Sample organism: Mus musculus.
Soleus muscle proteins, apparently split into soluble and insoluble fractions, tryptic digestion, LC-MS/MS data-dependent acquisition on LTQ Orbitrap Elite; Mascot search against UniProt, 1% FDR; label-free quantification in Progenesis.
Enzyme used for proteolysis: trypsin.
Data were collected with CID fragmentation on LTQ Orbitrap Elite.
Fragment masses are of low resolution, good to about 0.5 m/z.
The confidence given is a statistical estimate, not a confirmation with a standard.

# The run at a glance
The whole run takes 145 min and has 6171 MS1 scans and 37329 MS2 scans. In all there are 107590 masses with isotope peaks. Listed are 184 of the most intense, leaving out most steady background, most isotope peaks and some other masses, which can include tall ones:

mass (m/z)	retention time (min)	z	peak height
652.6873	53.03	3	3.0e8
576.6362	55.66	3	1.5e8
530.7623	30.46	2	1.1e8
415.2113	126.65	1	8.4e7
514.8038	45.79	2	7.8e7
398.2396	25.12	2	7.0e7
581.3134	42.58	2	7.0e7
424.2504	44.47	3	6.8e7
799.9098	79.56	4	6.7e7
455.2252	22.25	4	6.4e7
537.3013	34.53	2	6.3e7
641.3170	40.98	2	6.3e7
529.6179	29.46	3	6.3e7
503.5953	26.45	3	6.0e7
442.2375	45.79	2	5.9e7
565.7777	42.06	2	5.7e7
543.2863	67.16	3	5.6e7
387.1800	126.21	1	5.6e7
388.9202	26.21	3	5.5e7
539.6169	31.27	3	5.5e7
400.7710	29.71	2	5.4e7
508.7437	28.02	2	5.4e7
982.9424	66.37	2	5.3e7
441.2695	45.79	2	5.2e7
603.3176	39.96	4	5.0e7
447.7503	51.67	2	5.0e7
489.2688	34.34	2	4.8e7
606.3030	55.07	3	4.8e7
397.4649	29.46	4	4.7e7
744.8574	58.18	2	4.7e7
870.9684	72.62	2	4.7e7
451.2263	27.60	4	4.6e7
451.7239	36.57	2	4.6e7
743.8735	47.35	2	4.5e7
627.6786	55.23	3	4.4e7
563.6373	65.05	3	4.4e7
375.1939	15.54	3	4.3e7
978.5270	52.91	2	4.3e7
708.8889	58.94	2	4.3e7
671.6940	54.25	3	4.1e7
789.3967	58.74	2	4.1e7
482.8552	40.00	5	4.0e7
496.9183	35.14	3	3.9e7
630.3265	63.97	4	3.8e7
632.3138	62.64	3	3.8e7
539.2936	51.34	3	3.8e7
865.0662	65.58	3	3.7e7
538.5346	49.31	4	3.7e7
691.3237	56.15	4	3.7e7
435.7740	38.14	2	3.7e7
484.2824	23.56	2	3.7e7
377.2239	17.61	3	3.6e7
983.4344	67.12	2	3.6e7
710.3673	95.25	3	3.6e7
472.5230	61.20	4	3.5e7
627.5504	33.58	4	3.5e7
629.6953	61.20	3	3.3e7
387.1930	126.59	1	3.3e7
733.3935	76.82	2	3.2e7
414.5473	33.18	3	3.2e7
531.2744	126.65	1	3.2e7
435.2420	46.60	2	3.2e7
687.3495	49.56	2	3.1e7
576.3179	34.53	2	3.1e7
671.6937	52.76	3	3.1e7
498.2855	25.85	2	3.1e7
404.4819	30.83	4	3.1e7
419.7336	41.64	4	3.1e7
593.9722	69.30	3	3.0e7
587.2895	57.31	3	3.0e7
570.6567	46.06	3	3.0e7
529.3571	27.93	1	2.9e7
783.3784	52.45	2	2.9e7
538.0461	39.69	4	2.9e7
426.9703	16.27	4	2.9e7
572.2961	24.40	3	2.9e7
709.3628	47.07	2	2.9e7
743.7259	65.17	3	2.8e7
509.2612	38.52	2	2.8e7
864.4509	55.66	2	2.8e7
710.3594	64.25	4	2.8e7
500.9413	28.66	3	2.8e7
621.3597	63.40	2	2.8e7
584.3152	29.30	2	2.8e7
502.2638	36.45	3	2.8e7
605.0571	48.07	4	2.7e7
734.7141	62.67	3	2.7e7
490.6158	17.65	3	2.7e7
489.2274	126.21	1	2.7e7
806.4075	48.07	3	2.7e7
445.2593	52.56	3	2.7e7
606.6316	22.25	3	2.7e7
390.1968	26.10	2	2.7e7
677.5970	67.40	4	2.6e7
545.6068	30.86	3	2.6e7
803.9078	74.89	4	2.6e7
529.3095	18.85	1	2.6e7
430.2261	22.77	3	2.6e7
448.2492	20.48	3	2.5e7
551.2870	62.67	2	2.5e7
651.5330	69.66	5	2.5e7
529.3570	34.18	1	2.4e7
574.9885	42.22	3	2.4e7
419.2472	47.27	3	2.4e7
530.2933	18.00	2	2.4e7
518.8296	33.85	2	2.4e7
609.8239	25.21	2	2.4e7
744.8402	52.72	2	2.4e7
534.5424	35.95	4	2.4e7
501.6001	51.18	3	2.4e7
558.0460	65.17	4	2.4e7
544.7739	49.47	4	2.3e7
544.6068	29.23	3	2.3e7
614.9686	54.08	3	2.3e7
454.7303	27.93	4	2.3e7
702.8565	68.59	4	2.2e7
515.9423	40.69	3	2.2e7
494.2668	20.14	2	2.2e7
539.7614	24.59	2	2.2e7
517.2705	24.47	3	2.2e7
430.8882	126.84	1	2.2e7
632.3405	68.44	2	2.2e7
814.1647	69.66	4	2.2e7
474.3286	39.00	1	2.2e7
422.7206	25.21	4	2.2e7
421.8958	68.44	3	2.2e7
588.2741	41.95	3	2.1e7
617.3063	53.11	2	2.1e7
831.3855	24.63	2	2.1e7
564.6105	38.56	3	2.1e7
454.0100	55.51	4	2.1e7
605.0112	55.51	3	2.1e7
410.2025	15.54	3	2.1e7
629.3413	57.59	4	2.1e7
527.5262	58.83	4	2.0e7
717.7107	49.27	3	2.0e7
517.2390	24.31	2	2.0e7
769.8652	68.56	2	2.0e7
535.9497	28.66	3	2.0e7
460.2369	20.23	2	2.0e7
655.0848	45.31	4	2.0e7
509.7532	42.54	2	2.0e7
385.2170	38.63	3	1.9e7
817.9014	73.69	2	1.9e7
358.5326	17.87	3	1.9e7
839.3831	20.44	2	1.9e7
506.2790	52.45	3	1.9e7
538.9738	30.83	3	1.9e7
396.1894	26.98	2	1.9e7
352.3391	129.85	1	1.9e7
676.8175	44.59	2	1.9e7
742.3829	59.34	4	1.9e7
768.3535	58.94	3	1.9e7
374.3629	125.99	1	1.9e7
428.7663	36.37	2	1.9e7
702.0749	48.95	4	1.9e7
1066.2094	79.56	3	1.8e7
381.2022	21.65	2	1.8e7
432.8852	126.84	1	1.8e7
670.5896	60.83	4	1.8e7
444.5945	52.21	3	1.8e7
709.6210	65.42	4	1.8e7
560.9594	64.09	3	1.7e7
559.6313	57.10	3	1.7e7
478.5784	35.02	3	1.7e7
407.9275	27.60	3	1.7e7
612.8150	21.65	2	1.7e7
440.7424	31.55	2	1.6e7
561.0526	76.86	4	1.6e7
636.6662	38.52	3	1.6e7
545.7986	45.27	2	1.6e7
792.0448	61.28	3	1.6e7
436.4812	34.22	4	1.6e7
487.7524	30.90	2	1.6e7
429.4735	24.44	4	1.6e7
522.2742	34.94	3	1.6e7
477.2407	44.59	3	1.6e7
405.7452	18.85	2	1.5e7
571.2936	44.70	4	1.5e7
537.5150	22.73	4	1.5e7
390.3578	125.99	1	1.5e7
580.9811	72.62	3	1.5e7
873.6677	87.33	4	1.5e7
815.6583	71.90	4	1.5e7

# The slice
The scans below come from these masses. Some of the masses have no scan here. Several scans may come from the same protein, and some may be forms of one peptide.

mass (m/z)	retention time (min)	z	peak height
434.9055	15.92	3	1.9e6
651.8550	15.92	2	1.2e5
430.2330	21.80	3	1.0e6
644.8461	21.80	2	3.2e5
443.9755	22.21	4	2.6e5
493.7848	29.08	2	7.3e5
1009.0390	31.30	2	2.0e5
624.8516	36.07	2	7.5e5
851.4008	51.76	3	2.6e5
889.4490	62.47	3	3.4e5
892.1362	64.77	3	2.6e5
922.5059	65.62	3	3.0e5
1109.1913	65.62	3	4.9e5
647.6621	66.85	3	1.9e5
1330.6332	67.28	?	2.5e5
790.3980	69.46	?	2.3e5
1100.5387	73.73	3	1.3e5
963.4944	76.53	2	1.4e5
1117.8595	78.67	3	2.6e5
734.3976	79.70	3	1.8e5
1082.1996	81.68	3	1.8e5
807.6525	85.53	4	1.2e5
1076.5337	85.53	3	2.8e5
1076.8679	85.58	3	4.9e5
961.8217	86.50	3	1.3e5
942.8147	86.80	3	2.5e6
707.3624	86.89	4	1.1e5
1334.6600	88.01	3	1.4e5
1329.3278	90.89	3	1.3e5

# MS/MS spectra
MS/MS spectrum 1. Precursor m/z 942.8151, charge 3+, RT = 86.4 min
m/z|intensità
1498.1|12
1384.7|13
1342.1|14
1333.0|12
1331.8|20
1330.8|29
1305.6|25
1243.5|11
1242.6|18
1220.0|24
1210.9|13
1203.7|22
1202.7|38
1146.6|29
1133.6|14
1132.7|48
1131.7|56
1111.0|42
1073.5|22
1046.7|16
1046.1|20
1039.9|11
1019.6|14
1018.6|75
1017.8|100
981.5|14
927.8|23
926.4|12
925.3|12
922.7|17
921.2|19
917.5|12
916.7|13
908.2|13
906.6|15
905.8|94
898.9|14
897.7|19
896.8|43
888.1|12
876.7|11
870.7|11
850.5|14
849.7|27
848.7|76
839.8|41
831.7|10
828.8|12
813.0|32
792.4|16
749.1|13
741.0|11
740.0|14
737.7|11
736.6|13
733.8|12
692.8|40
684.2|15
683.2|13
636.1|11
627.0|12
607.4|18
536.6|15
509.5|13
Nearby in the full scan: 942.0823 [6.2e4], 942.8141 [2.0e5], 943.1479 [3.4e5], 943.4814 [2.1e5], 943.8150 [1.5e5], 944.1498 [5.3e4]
Possible sequences:
* DQTPGKGTLEDQIIQANPALEAFGNAK [99%]
What each peak is: y10^2 (509.5) | y5 (536.6) | y6 (607.4) | b12^2 (636.1) | b13^2 (692.8) | y7 (736.6) | b14^2 (749.1) | b15^2 (813.0) | b16-H2O^2 (839.8) | b16^2 (848.7) | b17-H2O^2 (896.8) | b17^2 (905.8) | y10 (1017.8) | y10+i (1018.6) | b20^2 (1046.1) | b21^2 (1111.0) | y11 (1131.7) | y11+i (1132.7) | y12 (1202.7) | y12+i (1203.7) | b23-H2O^2 (1210.9) | b23^2 (1220.0) | b25^2 (1305.6) | y13 (1330.8) | y13+i (1331.8)

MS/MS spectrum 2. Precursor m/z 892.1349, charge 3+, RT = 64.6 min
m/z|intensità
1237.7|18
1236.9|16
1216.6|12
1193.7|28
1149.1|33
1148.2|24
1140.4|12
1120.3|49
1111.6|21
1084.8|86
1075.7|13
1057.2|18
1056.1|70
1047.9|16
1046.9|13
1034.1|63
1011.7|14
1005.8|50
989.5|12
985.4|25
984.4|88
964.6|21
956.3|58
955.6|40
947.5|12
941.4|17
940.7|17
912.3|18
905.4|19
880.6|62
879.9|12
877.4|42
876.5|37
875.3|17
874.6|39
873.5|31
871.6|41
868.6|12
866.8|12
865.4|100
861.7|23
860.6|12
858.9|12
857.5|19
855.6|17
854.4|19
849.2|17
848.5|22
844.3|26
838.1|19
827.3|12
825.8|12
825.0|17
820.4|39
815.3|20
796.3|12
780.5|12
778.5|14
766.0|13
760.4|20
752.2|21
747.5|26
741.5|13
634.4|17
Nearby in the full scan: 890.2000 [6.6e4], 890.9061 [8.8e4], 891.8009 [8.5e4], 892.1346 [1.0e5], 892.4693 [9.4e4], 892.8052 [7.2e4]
Possible sequences:
* GSSFQTVSALHRENLNK[Carboxymethyl]LMTNLR [30%]
What each peak is: y5 (634.4) | y6 (747.5) | y12^2 (780.5) | y13^2 (849.2) | b9 (865.4) | b16^2 (871.6) | y22^3 (873.5) | y14^2 (905.4) | b17^2 (964.6) | y16^2 (984.4) | y17^2 (1034.1) | y18^2 (1084.8) | y19^2 (1149.1)

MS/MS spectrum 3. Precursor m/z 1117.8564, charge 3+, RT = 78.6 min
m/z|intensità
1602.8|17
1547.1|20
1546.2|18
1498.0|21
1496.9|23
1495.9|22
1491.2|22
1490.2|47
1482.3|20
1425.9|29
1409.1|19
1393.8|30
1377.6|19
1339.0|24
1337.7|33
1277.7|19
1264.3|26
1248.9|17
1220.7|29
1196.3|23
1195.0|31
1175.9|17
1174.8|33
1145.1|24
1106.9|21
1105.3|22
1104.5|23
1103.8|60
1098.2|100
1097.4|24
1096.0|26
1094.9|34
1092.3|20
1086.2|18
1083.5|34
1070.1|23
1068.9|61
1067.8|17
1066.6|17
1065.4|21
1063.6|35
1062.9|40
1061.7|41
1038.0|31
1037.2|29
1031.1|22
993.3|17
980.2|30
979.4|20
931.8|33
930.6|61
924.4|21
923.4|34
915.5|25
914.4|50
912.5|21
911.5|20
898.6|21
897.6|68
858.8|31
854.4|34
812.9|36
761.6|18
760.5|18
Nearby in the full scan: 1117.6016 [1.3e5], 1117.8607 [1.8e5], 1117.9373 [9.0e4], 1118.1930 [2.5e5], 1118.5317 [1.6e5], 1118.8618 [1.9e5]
Possible sequences:
* QREEQAEPDGTEEADK[Carbamyl]SAYLMGLNSADLLK [30%]
* [Carbamyl]-QREEQAEPDGTEEADKSAYLMGLNSADLLK [5%]
What each peak is, assuming the first: y7 (760.5) | b7-NH3 (854.4) | y9 (930.6) | y9+i (931.8) | y27^3 (980.2) | y10 (1061.7) | b9-H2O (1065.4) | b9 (1083.5) | y20^2 (1106.9) | y11 (1174.8) | y11+i (1175.9) | y12 (1337.7) | b27^2 (1490.2) | y14 (1495.9) | y14+i (1496.9) | b28^2 (1547.1)

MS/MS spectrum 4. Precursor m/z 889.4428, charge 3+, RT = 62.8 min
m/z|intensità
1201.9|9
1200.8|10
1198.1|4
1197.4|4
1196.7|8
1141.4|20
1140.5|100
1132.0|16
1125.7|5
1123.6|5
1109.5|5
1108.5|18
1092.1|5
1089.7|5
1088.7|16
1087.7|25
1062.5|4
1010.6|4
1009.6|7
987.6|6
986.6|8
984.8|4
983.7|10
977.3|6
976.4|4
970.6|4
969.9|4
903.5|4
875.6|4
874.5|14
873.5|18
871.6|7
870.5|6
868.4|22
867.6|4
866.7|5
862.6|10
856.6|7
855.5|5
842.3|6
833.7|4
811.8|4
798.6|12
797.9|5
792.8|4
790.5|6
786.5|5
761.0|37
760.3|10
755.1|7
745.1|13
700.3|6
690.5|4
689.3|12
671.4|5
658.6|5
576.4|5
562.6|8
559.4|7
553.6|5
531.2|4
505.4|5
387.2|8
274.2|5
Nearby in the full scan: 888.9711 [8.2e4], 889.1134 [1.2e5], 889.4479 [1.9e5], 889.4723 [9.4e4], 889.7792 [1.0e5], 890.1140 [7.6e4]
Possible sequences:
* C[Carbamidomethyl]IIPN[Deamidated]ETKSPGVMDNPLVM[Oxidation]HQLR [90%]
What each peak is: b2 (274.2) | b3 (387.2) | y5 (700.3) | y20^3 (761.0) | y21^3 (798.6) | y15^2 (855.5) | y8 (1009.6) | y8+i (1010.6) | y19^2 (1092.1) | y20-H2O^2 or y20-NH3^2 (1132.0) | y20^2 (1140.5) | y21^2 (1197.4)

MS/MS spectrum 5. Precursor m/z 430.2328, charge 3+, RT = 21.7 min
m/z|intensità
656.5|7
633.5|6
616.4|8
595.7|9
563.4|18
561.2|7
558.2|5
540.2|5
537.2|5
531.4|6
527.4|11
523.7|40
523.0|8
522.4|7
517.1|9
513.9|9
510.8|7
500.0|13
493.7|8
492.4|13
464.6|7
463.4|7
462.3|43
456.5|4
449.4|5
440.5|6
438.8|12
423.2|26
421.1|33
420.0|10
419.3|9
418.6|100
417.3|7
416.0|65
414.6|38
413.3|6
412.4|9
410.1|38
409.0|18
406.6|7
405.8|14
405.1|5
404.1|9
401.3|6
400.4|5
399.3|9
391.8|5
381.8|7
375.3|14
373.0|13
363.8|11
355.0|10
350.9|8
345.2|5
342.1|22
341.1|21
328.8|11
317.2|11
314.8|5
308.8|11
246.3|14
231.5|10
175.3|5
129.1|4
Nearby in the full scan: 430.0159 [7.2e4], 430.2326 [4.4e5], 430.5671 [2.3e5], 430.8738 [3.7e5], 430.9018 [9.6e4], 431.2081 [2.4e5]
Possible sequences:
* VKDALEK[Carbamyl]SEAR [90%]
What each peak is: y1 (175.3) | y2 (246.3) | y5^2 (317.2) | b6^2 (328.8) | y3 (375.3) | y6^2 (381.8) | b7^2 (414.6) | y4 (462.3) | y4+i (463.4) | b5 (527.4) | y9^2 (531.4) | y5-NH3 (616.4) | y5 (633.5) | b6 (656.5)

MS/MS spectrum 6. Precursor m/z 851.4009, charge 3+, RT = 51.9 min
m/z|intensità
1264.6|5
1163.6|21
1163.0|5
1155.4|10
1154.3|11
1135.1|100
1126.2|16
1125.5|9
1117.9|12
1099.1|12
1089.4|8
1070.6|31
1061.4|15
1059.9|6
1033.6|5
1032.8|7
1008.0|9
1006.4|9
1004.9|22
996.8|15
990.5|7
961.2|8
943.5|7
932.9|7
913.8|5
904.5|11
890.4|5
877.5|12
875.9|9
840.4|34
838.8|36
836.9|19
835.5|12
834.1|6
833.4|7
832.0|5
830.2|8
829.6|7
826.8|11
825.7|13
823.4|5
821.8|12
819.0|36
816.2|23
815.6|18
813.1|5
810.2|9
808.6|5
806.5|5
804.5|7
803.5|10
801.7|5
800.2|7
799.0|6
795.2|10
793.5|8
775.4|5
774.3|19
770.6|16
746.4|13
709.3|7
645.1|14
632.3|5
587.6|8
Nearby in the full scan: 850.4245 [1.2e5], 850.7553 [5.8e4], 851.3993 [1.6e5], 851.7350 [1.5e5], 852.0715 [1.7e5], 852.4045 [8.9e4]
Possible sequences:
* [Carbamidomethyl]-VKEMTERLEDEEEMNAELTAK [25%]
* VKEM[Carbamidomethyl]TERLEDEEEMNAELTAK [10%]
* VKEMTE[Carbamidomethyl]RLEDEEEMNAELTAK [10%]
* VKE[Carbamidomethyl]MTERLEDEEEMNAELTAK [10%]
What each peak is, assuming the first: y6 (632.3) | b10^2 (645.1) | b11^2 (709.3) | y7 (746.4) | b12^2 (774.3) | b13^2 (838.8) | y8 (877.5) | b15^2 (961.2) | b16^2 (996.8) | y17^2 (1004.9) | y9 (1006.4) | b18^2 (1117.9) | y11 (1264.6)

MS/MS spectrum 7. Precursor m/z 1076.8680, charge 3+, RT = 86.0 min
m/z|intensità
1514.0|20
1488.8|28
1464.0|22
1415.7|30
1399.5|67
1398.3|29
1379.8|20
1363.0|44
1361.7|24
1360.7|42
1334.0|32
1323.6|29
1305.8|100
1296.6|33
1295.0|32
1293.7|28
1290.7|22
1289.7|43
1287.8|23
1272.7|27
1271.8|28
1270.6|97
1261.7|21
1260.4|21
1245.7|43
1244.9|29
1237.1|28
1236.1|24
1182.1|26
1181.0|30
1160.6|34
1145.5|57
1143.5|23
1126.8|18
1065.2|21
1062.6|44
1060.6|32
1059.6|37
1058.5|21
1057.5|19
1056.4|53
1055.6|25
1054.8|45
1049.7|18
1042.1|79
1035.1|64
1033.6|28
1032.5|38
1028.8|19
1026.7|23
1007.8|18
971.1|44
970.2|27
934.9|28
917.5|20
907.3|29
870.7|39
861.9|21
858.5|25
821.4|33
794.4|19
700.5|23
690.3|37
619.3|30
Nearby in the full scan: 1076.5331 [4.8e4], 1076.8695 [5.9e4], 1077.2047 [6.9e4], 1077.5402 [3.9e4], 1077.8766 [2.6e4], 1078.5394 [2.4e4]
Possible sequences:
* MVSLLQEKNDLQ[Deamidated]LQVQAEQDNLADAEER [30%]
* MVSLLQEKNDLQLQVQAEQDNLADAEER selected as M+1 [25%]
* MVSLLQEKN[Deamidated]DLQLQVQAEQDNLADAEER [20%]
* MVSLLQ[Deamidated]EKNDLQLQVQAEQDNLADAEER [10%]
What each peak is, assuming the first: y5 (619.3) | y6 (690.3) | y14^2 (794.4) | b14^2 (821.4) | y15^2 (858.5) | y8 (917.5) | b16^2 (934.9) | y9 (1032.5) | y9+i (1033.6) | b18^2 (1035.1) | y10 (1160.6) | y11 (1289.7) | y11+i (1290.7) | b23^2 (1305.8) | y12 (1360.7) | y12+i (1361.7) | y13 (1488.8) | b13 (1514.0)

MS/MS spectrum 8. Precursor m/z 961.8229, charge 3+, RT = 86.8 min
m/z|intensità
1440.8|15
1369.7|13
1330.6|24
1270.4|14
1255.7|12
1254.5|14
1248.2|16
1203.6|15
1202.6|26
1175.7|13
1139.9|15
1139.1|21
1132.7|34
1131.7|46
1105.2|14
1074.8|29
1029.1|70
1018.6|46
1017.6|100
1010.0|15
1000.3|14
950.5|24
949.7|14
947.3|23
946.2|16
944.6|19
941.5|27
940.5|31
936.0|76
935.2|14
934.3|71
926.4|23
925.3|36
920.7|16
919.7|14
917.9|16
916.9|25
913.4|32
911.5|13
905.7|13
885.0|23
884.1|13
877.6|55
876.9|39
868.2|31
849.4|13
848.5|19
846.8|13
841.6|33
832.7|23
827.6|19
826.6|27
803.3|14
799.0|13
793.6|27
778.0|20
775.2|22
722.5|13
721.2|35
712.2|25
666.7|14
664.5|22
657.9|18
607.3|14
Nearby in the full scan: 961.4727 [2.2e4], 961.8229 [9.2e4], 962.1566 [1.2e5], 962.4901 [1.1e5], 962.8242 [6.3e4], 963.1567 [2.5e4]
Possible sequences:
* DQTPGK[Carbamidomethyl]GTLEDQIIQANPALEAFGNAK [40%]
* [Carbamidomethyl]-DQTPGKGTLEDQIIQANPALEAFGNAK [10%]
* DQTPGKGTLE[Carbamidomethyl]DQIIQANPALEAFGNAK [10%]
* DQTPGKGTLED[Carbamidomethyl]QIIQANPALEAFGNAK [5%]
What each peak is, assuming the first: y6 (607.3) | b12^2 (664.5) | b13^2 (721.2) | y14^2 (722.5) | b15^2 (841.6) | b16^2 (876.9) | b17^2 (934.3) | y10 (1017.6) | y10+i (1018.6) | b20^2 (1074.8) | y11 (1131.7) | y11+i (1132.7) | b21^2 (1139.1) | y12 (1202.6) | y12+i (1203.6) | b23^2 (1248.2) | y24^2 (1270.4) | y13 (1330.6) | b13 (1440.8)

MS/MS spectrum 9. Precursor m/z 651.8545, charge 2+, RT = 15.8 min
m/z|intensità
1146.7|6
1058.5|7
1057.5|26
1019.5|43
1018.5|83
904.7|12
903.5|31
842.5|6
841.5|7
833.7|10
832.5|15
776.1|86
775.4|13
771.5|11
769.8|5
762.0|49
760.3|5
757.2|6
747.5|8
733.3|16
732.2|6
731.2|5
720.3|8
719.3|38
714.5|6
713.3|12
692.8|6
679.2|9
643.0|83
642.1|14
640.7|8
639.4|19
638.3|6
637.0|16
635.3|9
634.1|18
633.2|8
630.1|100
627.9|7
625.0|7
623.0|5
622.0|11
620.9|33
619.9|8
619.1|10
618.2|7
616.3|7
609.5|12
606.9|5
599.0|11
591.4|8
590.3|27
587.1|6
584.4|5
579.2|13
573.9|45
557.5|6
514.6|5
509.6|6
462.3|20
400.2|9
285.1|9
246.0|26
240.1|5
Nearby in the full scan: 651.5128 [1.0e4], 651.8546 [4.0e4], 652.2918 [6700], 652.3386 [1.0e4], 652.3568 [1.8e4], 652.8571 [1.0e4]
Possible sequences:
* [Carbamidomethyl]-VKDALEKSEAR [85%]
What each peak is: y2 (246.0) | b2 (285.1) | b3 (400.2) | y4 (462.3) | y10^2 (573.9) | b5 (584.4) | y5 (590.3) | y5+i (591.4) | parent-H2O^2 (643.0) | b6 (713.3) | y6 (719.3) | y6+i (720.3) | y7 (832.5) | b7 (841.5) | y8 (903.5) | y9 (1018.5) | y9+i (1019.5) | b9 (1057.5) | b9+i (1058.5) | y10 (1146.7)

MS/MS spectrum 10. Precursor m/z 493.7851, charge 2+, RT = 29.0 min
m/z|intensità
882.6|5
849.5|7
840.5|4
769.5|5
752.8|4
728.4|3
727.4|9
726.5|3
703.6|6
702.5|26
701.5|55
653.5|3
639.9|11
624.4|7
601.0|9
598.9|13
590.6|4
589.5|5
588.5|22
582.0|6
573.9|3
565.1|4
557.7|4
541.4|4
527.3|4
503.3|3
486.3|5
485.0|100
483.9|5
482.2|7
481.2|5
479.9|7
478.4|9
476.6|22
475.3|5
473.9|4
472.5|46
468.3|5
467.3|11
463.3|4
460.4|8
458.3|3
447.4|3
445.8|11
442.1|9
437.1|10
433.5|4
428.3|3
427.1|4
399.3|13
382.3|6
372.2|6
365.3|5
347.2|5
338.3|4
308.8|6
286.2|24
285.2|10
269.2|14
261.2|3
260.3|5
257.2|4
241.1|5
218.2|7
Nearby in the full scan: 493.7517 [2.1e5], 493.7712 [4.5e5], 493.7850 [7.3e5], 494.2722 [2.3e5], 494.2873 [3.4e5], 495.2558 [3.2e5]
Possible sequences:
* NK[Carbamyl]IQLEAK [65%]
* [Carbamyl]-NKIQLEAK [20%]
What each peak is, assuming the first: y2 (218.2) | b2-NH3 (269.2) | b2 (286.2) | y3 (347.2) | b3-NH3 (382.3) | b3 (399.3) | y7^2 (437.1) | y4 (460.4) | parent-H2O^2 (485.0) | b4 (527.3) | y5 (588.5) | y5+i (589.5) | y6 (701.5) | y6+i (702.5) | b6 (769.5) | b7 (840.5)

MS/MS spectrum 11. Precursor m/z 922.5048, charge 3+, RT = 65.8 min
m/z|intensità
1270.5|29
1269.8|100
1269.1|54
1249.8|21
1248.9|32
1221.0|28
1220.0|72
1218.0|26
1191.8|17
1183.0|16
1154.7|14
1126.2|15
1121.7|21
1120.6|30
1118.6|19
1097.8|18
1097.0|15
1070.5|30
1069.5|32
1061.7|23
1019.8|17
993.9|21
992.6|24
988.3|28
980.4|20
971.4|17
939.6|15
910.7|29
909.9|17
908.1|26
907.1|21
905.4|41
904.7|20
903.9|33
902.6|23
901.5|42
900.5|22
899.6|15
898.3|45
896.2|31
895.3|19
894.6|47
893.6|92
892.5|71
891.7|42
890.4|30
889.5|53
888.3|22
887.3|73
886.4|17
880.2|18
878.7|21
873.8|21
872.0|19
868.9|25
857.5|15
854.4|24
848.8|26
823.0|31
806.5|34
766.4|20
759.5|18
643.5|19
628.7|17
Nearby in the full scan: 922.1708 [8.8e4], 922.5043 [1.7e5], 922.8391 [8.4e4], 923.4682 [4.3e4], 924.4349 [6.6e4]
Possible sequences:
* VKVGNEYVTKGQNVQQVSYAIGALAK selected as M+1 [55%]
* VKVGN[Deamidated]EYVTKGQNVQQVSYAIGALAK [15%]
* VKVGNEYVTKGQN[Deamidated]VQQVSYAIGALAK [10%]
* VKVGNEYVTKGQ[Deamidated]NVQQVSYAIGALAK [5%]
What each peak is, assuming the first: y7 (643.5) | y8 (806.5) | b15^2 (823.0) | b16^2 (887.3) | b8 (889.5) | b8+i (890.4) | y9 (893.6) | y9+i (894.6) | y19^2 (988.3) | y10 (992.6) | b19^2 (1061.7) | y20^2 (1069.5) | b10 (1118.6) | y11 (1120.6) | y11+i (1121.7) | y23^2 (1220.0) | y12 (1248.9) | y12+i (1249.8) | y24^2 (1269.1)

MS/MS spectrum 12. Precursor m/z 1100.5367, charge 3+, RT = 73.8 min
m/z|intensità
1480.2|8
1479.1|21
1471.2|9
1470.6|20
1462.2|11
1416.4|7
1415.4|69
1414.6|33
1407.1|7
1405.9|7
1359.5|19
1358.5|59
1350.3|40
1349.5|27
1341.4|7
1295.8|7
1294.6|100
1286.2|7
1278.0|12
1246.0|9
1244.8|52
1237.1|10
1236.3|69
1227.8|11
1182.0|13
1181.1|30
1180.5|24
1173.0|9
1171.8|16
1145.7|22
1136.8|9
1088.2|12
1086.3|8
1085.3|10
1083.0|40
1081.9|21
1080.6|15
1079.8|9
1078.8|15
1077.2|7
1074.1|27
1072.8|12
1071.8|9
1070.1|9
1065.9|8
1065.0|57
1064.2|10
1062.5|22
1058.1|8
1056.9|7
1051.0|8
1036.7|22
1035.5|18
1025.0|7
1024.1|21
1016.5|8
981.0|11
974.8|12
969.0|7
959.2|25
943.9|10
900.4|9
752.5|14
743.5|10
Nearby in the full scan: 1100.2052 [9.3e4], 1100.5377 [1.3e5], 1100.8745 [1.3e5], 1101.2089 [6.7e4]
Possible sequences:
* NDLQLQVQAEQ[Deamidated]DNLADAEERC[Carbamidomethyl]DQLIKNK [15%]
* NDLQLQVQAEQDNLADAEERC[Carbamidomethyl]DQLIKNK selected as M+1 [10%]
* NDLQLQVQ[Deamidated]AEQDNLADAEERC[Carbamidomethyl]DQLIKNK [5%]
* NDLQLQVQAEQDN[Deamidated]LADAEERC[Carbamidomethyl]DQLIKNK [5%]
What each peak is, assuming the first: y6 (743.5) | y12^2 (752.5) | y16^2 (959.2) | y17^2 (1016.5) | y19^2 (1145.7) | y20^2 (1181.1) | y21-H2O^2 (1236.3) | y21^2 (1244.8) | y22^2 (1294.6) | y23^2 (1358.5) | y24^2 (1415.4)

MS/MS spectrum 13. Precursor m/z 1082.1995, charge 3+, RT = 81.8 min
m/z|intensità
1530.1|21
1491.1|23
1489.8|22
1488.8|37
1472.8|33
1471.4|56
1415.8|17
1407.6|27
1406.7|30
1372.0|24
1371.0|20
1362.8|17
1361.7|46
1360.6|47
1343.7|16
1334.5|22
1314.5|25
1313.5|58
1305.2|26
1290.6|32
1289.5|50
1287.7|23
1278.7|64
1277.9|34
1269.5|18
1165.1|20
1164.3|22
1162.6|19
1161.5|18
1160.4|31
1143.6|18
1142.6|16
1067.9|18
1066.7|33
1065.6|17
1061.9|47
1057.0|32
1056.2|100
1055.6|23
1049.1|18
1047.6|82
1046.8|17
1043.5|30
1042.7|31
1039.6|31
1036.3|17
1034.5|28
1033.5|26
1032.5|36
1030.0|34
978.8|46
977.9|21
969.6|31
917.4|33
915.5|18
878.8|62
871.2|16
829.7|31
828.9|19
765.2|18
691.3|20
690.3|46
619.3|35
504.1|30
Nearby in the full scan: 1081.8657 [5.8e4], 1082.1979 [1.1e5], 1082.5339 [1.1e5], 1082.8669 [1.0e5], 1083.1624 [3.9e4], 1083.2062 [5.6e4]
Possible sequences:
* M[Oxidation]VSLLQEKNDLQLQVQAEQDNLADAEER selected as M+1 [90%]
What each peak is: y4 (504.1) | y5 (619.3) | y6 (690.3) | y6+i (691.3) | b13^2 (765.2) | b14^2 (828.9) | b15^2 (878.8) | y8 (917.4) | b17^2 (977.9) | y17^2 (978.8) | y9 (1032.5) | y9+i (1033.5) | b18^2 (1042.7) | y10-H2O (1142.6) | y10 (1160.4) | y10+i (1161.5) | b20^2 (1164.3) | b22^2 (1277.9) | y22^2 (1278.7) | b11 (1287.7) | y11 (1289.5) | y11+i (1290.6) | b23^2 (1313.5) | y12 (1360.6) | y12+i (1361.7) | b24^2 (1371.0) | b25^2 (1406.7) | b12 (1415.8) | y13 (1488.8) | y13+i (1489.8)

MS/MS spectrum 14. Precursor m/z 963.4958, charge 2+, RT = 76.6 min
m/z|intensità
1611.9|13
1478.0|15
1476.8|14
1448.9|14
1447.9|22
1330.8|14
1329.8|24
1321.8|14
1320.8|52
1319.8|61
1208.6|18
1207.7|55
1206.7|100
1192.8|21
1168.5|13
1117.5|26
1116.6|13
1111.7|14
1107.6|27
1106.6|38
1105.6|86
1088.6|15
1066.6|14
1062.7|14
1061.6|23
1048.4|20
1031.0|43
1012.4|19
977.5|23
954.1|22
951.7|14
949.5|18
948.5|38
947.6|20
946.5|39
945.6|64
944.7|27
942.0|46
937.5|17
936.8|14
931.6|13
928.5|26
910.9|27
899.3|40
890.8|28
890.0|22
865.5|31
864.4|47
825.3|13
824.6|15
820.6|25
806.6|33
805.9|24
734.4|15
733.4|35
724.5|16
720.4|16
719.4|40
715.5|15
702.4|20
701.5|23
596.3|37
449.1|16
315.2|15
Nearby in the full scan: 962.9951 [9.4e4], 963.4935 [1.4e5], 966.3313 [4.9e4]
Possible sequences:
* NSIYKLTGAIMHFGNMK selected as M+1 [99%]
What each peak is: b3 (315.2) | y4 (449.1) | y5 (596.3) | b6-H2O (701.5) | y13-H2O^2 or y6-H2O (715.5) | b6 (719.4) | b6+i (720.4) | y13^2 (724.5) | y6 (733.4) | y6+i (734.4) | y14^2 (805.9) | b7 (820.6) | b15^2 (824.6) | y7 (864.4) | y7+i (865.5) | b16^2 (890.0) | b9-NH3 (931.6) | b9 (948.5) | b9+i (949.5) | parent-H2O^2 (954.1) | y8 (977.5) | b10 (1061.6) | b10+i (1062.7) | y10-NH3 (1088.6) | y10 (1105.6) | y10+i (1106.6) | b11 (1192.8) | y11 (1206.7) | y11+i (1207.7) | y12 (1319.8) | y12+i (1320.8) | b12 (1329.8) | b12+i (1330.8) | y13 (1447.9) | y13+i (1448.9) | b13 (1476.8) | b13+i (1478.0)

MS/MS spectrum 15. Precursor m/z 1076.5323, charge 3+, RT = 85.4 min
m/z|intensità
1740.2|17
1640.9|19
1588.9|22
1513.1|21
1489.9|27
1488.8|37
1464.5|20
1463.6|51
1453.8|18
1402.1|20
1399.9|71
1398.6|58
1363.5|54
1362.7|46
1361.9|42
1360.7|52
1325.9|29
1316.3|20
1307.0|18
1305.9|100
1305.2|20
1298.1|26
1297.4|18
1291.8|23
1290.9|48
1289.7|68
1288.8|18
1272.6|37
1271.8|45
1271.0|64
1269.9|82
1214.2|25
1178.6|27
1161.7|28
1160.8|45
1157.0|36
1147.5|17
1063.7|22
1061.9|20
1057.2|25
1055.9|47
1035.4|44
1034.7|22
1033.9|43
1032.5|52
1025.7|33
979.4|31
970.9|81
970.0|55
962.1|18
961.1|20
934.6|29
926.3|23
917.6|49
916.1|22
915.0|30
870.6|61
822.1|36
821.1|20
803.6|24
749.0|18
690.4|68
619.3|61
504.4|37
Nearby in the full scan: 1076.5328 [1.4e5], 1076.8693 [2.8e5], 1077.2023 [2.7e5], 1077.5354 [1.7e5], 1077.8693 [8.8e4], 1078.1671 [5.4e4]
Possible sequences:
* MVSLLQEKNDLQLQVQAEQDNLADAEER [99%]
What each peak is: y4 (504.4) | y5 (619.3) | y6 (690.4) | y7 (803.6) | b14^2 (821.1) | b15^2 (870.6) | y16^2 (915.0) | y8 (917.6) | b16^2 (934.6) | b17-H2O^2 (961.1) | b17^2 (970.0) | y25^3 (970.9) | y17^2 (979.4) | b18-H2O^2 or b9-H2O (1025.7) | y9 (1032.5) | y10 (1160.8) | y10+i (1161.7) | y21^2 (1214.2) | b22^2 (1269.9) | y11 (1289.7) | b23^2 (1305.2) | y12 (1360.7) | b24^2 (1362.7) | b25^2 (1398.6) | b26-H2O^2 (1453.8) | y13 (1488.8) | y13+i (1489.9) | b14 (1640.9) | b15 (1740.2)

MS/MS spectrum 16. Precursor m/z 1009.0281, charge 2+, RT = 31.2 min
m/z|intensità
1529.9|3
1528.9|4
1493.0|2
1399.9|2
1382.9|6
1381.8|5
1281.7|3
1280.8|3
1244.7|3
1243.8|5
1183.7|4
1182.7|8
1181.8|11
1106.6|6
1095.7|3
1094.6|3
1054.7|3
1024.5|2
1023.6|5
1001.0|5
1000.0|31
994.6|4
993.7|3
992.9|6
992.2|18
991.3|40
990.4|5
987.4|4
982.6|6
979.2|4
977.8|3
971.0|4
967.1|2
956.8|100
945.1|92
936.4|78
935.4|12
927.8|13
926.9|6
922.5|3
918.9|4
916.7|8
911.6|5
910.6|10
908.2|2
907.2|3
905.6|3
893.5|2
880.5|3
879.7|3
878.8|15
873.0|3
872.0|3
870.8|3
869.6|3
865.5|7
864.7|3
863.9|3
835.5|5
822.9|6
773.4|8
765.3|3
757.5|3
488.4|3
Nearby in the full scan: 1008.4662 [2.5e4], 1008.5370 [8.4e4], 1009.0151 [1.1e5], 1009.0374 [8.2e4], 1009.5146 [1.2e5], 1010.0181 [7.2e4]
Possible sequences:
* KGSSFQTVSALHREN[Deamidated]LNK [30%]
* KGSSFQTVSALHRENLN[Deamidated]K [30%]
* KGSSFQTVSALHR[Deamidated]ENLNK [15%]
What each peak is, assuming the first: y6-NH3 (757.5) | b8 (835.5) | y7-H2O (893.5) | b9-NH3 (905.6) | y7 (911.6) | y16^2 (916.7) | b9 (922.5) | b17^2 or y17-H2O^2 (936.4) | y17^2 (945.1) | parent-H2O^2 (1000.0) | b11 (1106.6) | y10 (1182.7) | y10+i (1183.7) | b12 (1243.8) | b12+i (1244.7) | b13-H2O (1381.8) | b13 (1399.9) | y13-H2O (1493.0) | b14 (1528.9) | b14+i (1529.9)

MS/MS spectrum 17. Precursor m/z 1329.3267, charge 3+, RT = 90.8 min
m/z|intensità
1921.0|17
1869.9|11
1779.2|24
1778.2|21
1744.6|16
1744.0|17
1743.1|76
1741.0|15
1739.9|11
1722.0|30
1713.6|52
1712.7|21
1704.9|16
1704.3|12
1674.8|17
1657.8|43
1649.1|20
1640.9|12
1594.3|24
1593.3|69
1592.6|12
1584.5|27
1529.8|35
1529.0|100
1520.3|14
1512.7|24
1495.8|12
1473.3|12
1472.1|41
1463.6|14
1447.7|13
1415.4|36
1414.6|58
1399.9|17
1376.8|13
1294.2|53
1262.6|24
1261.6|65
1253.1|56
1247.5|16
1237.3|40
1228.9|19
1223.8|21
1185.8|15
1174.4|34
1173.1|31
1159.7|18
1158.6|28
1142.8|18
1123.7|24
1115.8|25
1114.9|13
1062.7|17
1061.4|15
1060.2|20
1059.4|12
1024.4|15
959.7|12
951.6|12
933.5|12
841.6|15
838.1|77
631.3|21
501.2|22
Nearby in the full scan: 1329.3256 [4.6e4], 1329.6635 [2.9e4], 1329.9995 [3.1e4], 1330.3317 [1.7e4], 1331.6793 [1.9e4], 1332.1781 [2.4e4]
Possible sequences:
* MVSLLQEKNDLQLQVQAEQ[Deamidated]DNLADAEERC[Carbamidomethyl]DQLIK [35%]
* MVSLLQEKNDLQLQ[Deamidated]VQAEQDNLADAEERC[Carbamidomethyl]DQLIK [25%]
* MVSLLQEKNDLQLQVQ[Deamidated]AEQDNLADAEERC[Carbamidomethyl]DQLIK [25%]
* MVSLLQEKNDLQLQVQAEQDN[Deamidated]LADAEERC[Carbamidomethyl]DQLIK [10%]
What each peak is, assuming the first: y4 (501.2) | y10^2 (631.3) | y14^2 (838.1) | y17^2 (1024.4) | y18^2 (1060.2) | y27^3 (1062.7) | b10 (1158.6) | b10+i (1159.7) | y31^3 (1223.8) | y21^2 (1237.3) | y10 (1261.6) | y10+i (1262.6) | y22^2 (1294.2) | y11 (1376.8) | b12 (1399.9) | y24^2 (1414.6) | y12 (1447.7) | y25^2 (1472.1) | b13-NH3 (1495.8) | b13 (1512.7) | y26-H2O^2 (1520.3) | y26^2 (1529.0) | y27^2 (1593.3) | b14 (1640.9) | y28^2 (1657.8) | y14 (1674.8) | y29^2 or b15-H2O (1722.0) | b15 (1739.9) | b15+i (1741.0) | b30^2 (1743.1) | y30^2 (1778.2)

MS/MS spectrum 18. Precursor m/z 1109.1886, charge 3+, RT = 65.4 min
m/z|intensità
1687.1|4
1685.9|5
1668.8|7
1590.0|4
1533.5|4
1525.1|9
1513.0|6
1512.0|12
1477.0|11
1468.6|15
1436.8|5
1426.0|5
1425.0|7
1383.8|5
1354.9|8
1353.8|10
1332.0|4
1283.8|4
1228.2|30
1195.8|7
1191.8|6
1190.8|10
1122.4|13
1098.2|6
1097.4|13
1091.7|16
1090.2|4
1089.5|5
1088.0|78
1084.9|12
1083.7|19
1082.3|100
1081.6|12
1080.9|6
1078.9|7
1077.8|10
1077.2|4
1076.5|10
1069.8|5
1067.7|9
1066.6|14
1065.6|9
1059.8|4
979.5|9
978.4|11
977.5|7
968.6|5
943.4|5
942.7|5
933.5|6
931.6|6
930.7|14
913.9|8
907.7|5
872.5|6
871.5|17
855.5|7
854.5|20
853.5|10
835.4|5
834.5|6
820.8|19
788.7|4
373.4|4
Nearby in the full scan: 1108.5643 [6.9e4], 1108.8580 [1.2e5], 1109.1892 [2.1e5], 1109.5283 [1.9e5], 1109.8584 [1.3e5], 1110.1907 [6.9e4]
Possible sequences:
* QREEQAEPDGTEEADKSAYLM[Oxidation]GLN[Deamidated]SADLLK [50%]
What each peak is: y3 (373.4) | y15^2 (820.8) | b15-H2O^2 (834.5) | b7-H2O (853.5) | b7-NH3 (854.5) | b7-NH3+i (855.5) | b7 (871.5) | b7+i (872.5) | b16^2 (907.7) | y17^2 (913.9) | b8 (968.6) | b18-H2O^2 (977.5) | y18^2 (978.4) | y29^3 or b9-NH3 (1066.6) | b9 (1083.7) | y20-H2O^2 or y20-NH3^2 (1084.9) | y21^2 or b10-H2O (1122.4) | y23^2 (1228.2) | b27-NH3^2 or b27-H2O^2 (1468.6) | b27^2 (1477.0) | b28-NH3^2 or b28-H2O^2 (1525.1) | b28^2 (1533.5)

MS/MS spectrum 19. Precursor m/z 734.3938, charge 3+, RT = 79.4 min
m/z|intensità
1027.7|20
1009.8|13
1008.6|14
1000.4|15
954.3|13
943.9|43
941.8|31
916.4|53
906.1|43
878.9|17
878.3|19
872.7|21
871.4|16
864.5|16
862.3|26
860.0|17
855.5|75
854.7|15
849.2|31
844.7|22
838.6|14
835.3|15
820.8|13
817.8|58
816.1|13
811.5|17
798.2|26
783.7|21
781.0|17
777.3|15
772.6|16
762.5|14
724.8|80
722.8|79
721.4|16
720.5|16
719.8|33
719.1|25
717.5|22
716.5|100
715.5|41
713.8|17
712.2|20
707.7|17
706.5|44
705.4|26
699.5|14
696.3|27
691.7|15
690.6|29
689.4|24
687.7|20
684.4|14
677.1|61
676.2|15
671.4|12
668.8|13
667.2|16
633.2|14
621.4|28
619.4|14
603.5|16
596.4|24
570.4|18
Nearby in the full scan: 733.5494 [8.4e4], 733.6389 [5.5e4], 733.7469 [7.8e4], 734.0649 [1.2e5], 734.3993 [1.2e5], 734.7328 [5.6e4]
Possible sequences:
* NSIYKLTGAIMHFGNMKFK selected as M+1 [80%]
* N[Deamidated]SIYKLTGAIMHFGNMKFK [5%]
What each peak is, assuming the first: b6 (719.8) | y6 (724.8) | b7 (820.8) | y15^2 (862.3) | y16^2 (943.9) | b17^2 (954.3) | y17^2 (1000.4)

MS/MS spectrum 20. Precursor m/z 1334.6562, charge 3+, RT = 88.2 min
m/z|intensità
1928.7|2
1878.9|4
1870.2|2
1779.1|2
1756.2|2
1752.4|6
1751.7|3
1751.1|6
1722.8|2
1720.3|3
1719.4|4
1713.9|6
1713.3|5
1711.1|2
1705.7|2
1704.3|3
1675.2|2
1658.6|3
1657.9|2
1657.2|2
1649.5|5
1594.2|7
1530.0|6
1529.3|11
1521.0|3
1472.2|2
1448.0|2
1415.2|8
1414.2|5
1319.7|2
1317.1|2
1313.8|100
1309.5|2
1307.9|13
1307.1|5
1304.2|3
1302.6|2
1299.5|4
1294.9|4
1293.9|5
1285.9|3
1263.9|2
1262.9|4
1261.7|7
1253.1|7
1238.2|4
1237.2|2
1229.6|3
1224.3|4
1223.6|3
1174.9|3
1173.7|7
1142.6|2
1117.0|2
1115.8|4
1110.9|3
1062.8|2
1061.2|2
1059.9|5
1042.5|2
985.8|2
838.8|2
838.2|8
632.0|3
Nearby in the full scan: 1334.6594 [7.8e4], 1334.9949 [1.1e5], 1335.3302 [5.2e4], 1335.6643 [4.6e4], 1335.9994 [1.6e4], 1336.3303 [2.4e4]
Possible sequences: not identified

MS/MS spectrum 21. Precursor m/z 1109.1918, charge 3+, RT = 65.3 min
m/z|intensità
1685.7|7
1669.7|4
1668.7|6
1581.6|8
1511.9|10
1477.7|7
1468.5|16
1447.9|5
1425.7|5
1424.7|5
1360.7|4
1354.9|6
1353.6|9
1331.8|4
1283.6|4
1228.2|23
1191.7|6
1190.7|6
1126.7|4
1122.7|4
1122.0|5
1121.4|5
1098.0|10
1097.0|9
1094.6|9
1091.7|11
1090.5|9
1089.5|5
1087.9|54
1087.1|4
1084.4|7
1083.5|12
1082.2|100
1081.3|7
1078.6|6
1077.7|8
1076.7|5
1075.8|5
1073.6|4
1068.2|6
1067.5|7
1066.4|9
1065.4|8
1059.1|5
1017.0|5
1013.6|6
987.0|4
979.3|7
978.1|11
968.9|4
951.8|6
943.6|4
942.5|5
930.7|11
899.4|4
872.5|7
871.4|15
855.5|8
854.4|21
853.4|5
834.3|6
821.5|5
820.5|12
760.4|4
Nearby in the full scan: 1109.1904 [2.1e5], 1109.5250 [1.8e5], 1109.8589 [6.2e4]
Possible sequences:
* QREEQAEPDGTEEADKSAYLM[Oxidation]GLNSADLLK selected as M+1 [80%]
What each peak is: y7 (760.4) | y15^2 (820.5) | b7-NH3 (854.4) | b7 (871.4) | b7+i (872.5) | y9 (930.7) | b9-H2O (1065.4) | y29^3 or b9-NH3 (1066.4) | b19^2 (1068.2) | y10 (1077.7) | y10+i (1078.6) | b9 (1083.5) | b9+i (1084.4) | y11 (1190.7) | b12-NH3 (1353.6) | y13 (1424.7) | y13+i (1425.7) | y14 (1511.9) | b15 (1685.7)

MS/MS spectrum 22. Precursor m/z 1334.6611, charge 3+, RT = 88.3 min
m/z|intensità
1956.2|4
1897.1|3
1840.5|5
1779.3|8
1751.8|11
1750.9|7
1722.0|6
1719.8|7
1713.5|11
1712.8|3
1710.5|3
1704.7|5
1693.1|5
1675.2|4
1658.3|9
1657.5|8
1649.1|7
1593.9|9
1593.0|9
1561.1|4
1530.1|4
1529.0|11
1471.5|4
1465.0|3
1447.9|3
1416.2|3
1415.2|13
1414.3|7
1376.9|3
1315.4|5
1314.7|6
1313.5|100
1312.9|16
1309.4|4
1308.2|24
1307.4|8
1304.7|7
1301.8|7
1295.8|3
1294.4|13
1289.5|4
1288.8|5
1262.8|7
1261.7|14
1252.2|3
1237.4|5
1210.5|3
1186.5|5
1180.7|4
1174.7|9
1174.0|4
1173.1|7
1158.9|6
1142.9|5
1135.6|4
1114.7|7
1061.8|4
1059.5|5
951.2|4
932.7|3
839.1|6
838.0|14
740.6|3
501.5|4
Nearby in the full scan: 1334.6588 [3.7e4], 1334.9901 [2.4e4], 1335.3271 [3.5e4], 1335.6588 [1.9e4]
Possible sequences:
* M[Oxidation]VSLLQEKNDLQLQVQAEQDNLADAEERC[Carbamidomethyl]DQLIK selected as M+1 [85%]
What each peak is: y4 (501.5) | y14^2 (838.0) | y7 (932.7) | y20^2 (1173.1) | b10 (1174.7) | y21^2 (1237.4) | y10 (1261.7) | y10+i (1262.8) | b23^2 (1313.5) | y11 (1376.9) | y24^2 (1414.3) | y12 (1447.9) | y26^2 or b13 (1529.0) | y27^2 (1593.0) | y28^2 (1657.5) | b30^2 (1750.9)

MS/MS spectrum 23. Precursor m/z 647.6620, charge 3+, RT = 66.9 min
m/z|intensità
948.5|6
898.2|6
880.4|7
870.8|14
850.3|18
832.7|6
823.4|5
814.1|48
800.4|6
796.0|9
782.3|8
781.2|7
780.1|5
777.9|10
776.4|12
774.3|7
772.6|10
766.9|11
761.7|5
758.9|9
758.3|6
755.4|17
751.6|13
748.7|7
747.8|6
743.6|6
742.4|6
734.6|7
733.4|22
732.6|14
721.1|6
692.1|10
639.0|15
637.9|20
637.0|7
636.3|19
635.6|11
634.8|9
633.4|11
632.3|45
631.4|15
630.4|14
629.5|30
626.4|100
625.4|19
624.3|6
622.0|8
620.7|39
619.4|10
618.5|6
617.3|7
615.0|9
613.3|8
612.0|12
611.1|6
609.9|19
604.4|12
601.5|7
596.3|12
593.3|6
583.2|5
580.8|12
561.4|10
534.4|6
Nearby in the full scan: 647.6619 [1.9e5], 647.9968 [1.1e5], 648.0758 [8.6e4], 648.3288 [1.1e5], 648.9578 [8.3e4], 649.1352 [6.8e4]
Possible sequences:
* NSIYKLTGAIM[Oxidation]HFGNMK [99%]
What each peak is: y10^2 (561.4) | y5 (596.3) | y11^2 (612.0) | y13^2 (732.6) | y6 (733.4) | y6+i (734.6) | y14^2 (814.1) | y7 (880.4) | b9 (948.5)

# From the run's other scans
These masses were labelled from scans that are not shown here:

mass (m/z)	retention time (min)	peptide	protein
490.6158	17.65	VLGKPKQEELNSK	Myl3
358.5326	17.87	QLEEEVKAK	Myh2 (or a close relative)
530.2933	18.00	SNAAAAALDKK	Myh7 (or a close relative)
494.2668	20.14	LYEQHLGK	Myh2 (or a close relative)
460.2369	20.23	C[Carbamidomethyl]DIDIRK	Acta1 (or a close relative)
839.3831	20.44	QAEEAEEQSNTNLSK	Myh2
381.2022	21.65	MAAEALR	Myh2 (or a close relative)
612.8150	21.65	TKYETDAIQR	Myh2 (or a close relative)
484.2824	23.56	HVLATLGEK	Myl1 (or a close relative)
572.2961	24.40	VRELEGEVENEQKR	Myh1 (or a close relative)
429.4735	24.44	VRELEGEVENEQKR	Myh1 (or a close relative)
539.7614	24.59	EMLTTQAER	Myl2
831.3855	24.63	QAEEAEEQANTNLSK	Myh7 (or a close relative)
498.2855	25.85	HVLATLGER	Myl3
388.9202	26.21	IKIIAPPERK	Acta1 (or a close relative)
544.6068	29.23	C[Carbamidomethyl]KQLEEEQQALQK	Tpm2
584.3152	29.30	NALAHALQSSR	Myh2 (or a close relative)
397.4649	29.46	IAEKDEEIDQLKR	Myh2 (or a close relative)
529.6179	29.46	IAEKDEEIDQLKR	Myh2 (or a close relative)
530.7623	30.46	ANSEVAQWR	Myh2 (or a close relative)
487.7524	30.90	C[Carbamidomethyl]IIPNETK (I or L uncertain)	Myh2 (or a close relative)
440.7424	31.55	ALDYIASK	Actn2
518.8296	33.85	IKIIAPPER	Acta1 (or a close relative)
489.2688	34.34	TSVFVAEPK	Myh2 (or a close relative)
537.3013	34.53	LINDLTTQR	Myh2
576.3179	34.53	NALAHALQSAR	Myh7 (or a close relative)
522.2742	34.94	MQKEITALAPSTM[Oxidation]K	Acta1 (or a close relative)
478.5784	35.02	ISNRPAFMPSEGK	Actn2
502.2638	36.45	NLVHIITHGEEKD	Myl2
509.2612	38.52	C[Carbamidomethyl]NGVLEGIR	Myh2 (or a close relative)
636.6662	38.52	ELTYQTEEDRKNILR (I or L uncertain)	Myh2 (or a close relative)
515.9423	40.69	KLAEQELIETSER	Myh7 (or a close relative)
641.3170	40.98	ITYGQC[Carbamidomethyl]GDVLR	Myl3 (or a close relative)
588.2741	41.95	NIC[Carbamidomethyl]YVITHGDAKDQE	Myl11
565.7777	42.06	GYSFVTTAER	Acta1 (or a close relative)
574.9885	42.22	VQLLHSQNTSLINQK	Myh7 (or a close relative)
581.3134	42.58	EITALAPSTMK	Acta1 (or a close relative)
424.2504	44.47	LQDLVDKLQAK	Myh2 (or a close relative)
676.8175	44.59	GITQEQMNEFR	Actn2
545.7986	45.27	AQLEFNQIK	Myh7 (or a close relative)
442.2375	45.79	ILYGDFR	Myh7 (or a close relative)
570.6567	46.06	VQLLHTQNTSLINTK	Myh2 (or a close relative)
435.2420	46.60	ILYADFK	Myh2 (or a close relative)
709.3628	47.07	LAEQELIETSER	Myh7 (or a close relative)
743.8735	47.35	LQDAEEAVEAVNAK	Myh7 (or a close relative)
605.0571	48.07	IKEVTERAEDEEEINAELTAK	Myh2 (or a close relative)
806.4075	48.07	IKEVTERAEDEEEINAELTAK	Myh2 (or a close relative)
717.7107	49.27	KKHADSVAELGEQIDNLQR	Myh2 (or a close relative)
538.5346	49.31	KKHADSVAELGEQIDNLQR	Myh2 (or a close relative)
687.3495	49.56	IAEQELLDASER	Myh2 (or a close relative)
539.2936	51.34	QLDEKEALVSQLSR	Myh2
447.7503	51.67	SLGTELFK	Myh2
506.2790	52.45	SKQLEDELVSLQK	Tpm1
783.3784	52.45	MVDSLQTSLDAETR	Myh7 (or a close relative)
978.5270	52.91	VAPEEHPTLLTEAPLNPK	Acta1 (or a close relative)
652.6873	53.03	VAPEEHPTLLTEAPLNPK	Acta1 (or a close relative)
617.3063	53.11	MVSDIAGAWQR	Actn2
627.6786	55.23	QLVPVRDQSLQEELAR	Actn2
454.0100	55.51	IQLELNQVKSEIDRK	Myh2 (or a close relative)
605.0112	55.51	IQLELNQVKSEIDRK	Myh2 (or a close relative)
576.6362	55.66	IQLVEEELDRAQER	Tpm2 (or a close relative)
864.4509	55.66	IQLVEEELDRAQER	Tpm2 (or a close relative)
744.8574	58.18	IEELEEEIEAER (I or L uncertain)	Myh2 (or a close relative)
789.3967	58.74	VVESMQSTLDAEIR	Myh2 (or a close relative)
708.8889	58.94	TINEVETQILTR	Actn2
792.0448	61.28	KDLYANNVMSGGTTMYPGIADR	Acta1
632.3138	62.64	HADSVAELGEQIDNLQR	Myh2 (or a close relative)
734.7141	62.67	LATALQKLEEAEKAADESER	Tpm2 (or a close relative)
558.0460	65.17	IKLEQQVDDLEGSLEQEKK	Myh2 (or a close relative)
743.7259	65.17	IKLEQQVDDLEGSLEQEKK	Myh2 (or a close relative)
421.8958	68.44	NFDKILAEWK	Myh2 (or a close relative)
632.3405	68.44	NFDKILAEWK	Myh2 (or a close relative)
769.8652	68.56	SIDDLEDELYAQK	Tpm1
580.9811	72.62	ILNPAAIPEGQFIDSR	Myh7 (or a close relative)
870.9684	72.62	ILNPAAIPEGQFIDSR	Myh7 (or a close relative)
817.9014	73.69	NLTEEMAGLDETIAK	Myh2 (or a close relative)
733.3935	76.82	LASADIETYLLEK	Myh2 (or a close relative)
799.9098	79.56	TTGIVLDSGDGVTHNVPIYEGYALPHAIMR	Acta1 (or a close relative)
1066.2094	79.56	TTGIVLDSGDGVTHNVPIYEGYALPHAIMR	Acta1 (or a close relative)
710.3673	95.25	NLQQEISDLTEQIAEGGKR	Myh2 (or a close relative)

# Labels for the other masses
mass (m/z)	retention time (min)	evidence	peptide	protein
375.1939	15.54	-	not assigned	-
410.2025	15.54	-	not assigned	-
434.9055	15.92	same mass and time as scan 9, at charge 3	[Carbamidomethyl]-VKDALEKSEAR	Myh7 (or a close relative)
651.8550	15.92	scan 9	[Carbamidomethyl]-VKDALEKSEAR	Myh7 (or a close relative)
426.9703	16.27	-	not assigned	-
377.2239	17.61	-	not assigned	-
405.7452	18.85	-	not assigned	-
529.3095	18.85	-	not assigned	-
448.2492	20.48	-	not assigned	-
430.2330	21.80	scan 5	VKDALEK[Carbamyl]SEAR	Myh7 (or a close relative)
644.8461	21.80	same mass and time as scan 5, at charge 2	VKDALEK[Carbamyl]SEAR	Myh7 (or a close relative)
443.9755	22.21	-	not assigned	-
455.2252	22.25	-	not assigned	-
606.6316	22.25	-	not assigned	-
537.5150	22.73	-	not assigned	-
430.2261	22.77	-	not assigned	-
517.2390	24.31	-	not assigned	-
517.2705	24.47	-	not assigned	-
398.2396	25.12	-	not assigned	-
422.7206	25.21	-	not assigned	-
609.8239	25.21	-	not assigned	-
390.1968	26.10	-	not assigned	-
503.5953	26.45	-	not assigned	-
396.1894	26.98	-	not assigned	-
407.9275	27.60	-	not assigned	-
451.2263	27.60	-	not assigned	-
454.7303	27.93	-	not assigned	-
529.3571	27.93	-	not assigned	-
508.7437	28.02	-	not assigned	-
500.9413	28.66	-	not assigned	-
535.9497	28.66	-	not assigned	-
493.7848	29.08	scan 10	NK[Carbamyl]IQLEAK (site uncertain)	Myh7 (or a close relative)
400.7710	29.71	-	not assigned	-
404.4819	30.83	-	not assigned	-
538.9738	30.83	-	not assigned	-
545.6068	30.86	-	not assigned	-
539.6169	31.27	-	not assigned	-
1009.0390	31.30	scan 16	KGSSFQTVSALHREN[Deamidated]LNK (only a guess)	Myh7 (or a close relative), if the peptide is right
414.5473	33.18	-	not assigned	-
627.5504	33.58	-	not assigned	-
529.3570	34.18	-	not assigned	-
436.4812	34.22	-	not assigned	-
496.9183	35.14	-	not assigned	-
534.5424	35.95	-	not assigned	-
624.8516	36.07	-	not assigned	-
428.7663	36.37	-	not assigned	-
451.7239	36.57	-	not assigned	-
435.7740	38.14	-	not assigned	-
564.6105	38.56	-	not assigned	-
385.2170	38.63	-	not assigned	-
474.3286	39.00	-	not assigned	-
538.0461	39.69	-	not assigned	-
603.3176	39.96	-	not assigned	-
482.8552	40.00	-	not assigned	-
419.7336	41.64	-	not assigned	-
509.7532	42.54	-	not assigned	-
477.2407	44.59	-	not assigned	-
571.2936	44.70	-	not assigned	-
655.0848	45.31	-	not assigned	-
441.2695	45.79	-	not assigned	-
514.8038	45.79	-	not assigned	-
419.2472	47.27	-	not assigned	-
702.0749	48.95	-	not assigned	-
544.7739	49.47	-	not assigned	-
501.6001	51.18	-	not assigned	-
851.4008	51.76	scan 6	[Carbamidomethyl]-VKEMTERLEDEEEMNAELTAK (only a guess)	Myh7 (or a close relative), if the peptide is right
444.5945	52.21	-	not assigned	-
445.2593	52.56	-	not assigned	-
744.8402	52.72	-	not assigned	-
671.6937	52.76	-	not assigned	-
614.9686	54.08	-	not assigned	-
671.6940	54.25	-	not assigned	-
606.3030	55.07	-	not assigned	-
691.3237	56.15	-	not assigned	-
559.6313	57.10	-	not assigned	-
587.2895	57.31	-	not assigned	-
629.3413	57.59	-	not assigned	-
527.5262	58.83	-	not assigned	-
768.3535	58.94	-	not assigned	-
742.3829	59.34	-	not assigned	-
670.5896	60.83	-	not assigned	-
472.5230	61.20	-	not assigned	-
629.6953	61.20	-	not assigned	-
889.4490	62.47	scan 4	C[Carbamidomethyl]IIPN[Deamidated]ETKSPGVMDNPLVM[Oxidation]HQLR	Myh7
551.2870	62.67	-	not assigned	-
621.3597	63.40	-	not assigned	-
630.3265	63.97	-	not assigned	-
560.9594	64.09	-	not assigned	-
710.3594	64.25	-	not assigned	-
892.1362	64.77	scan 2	GSSFQTVSALHRENLNK[Carboxymethyl]LMTNLR (only a guess)	Myh7, if the peptide is right
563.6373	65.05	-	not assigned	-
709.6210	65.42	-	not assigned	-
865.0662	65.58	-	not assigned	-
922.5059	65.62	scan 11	VKVGNEYVTKGQNVQQVSYAIGALAK selected as M+1 (modification uncertain)	Myh7
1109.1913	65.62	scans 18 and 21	QREEQAEPDGTEEADKSAYLM[Oxidation]GLNSADLLK selected as M+1 (uncertain)	Myh7, if the peptide is right
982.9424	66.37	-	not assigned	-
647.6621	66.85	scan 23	NSIYKLTGAIM[Oxidation]HFGNMK	Myh7
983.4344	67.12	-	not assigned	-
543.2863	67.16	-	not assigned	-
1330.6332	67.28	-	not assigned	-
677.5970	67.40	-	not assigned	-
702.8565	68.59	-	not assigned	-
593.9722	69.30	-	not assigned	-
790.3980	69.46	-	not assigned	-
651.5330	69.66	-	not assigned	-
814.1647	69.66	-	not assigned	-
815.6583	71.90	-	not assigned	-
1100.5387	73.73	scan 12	NDLQLQVQAEQ[Deamidated]DNLADAEERC[Carbamidomethyl]DQLIKNK (only a guess)	Myh7, if the peptide is right
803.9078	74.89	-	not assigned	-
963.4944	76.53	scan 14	NSIYKLTGAIMHFGNMK selected as M+1	Myh7
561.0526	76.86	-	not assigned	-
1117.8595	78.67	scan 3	QREEQAEPDGTEEADK[Carbamyl]SAYLMGLNSADLLK (only a guess)	Myh7, if the peptide is right
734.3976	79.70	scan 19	NSIYKLTGAIMHFGNMKFK selected as M+1 (uncertain)	Myh7
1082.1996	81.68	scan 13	M[Oxidation]VSLLQEKNDLQLQVQAEQDNLADAEER selected as M+1	Myh7
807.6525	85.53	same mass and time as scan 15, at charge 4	MVSLLQEKNDLQLQVQAEQDNLADAEER	Myh7
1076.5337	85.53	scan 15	MVSLLQEKNDLQLQVQAEQDNLADAEER	Myh7
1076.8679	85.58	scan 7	MVSLLQEKNDLQ[Deamidated]LQVQAEQDNLADAEER (only a guess)	Myh7, if the peptide is right
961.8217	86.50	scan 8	DQTPGK[Carbamidomethyl]GTLEDQIIQANPALEAFGNAK (only a guess)	Myh7, if the peptide is right
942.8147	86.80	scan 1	DQTPGKGTLEDQIIQANPALEAFGNAK	Myh7
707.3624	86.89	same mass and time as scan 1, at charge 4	DQTPGKGTLEDQIIQANPALEAFGNAK	Myh7
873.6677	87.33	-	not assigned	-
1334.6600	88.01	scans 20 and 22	M[Oxidation]VSLLQEKNDLQLQVQAEQDNLADAEERC[Carbamidomethyl]DQLIK selected as M+1	Myh7
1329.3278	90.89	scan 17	MVSLLQEKNDLQLQVQAEQ[Deamidated]DNLADAEERC[Carbamidomethyl]DQLIK (site uncertain)	Myh7
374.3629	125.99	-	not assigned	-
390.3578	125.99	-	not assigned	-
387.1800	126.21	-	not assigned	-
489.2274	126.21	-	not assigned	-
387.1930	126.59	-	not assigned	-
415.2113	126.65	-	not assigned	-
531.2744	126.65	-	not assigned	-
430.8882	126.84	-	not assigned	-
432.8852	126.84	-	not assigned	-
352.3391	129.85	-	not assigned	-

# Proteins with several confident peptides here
- Scans 1, 4, 5, 9, 10, 11, 13, 14, 15, 17, 19, 22 and 23: 9 peptides of Myosin-7 (Myh7, Q91Z83). These scans cover residues 208-234, 347-365, 404-429, 672-694, 859-869 and 877-918 of its 1935 residues. 2 of the peptides could also come from a close relative. Scans 2, 3, 6, 7, 8, 12, 16, 18 and 21 may belong here too.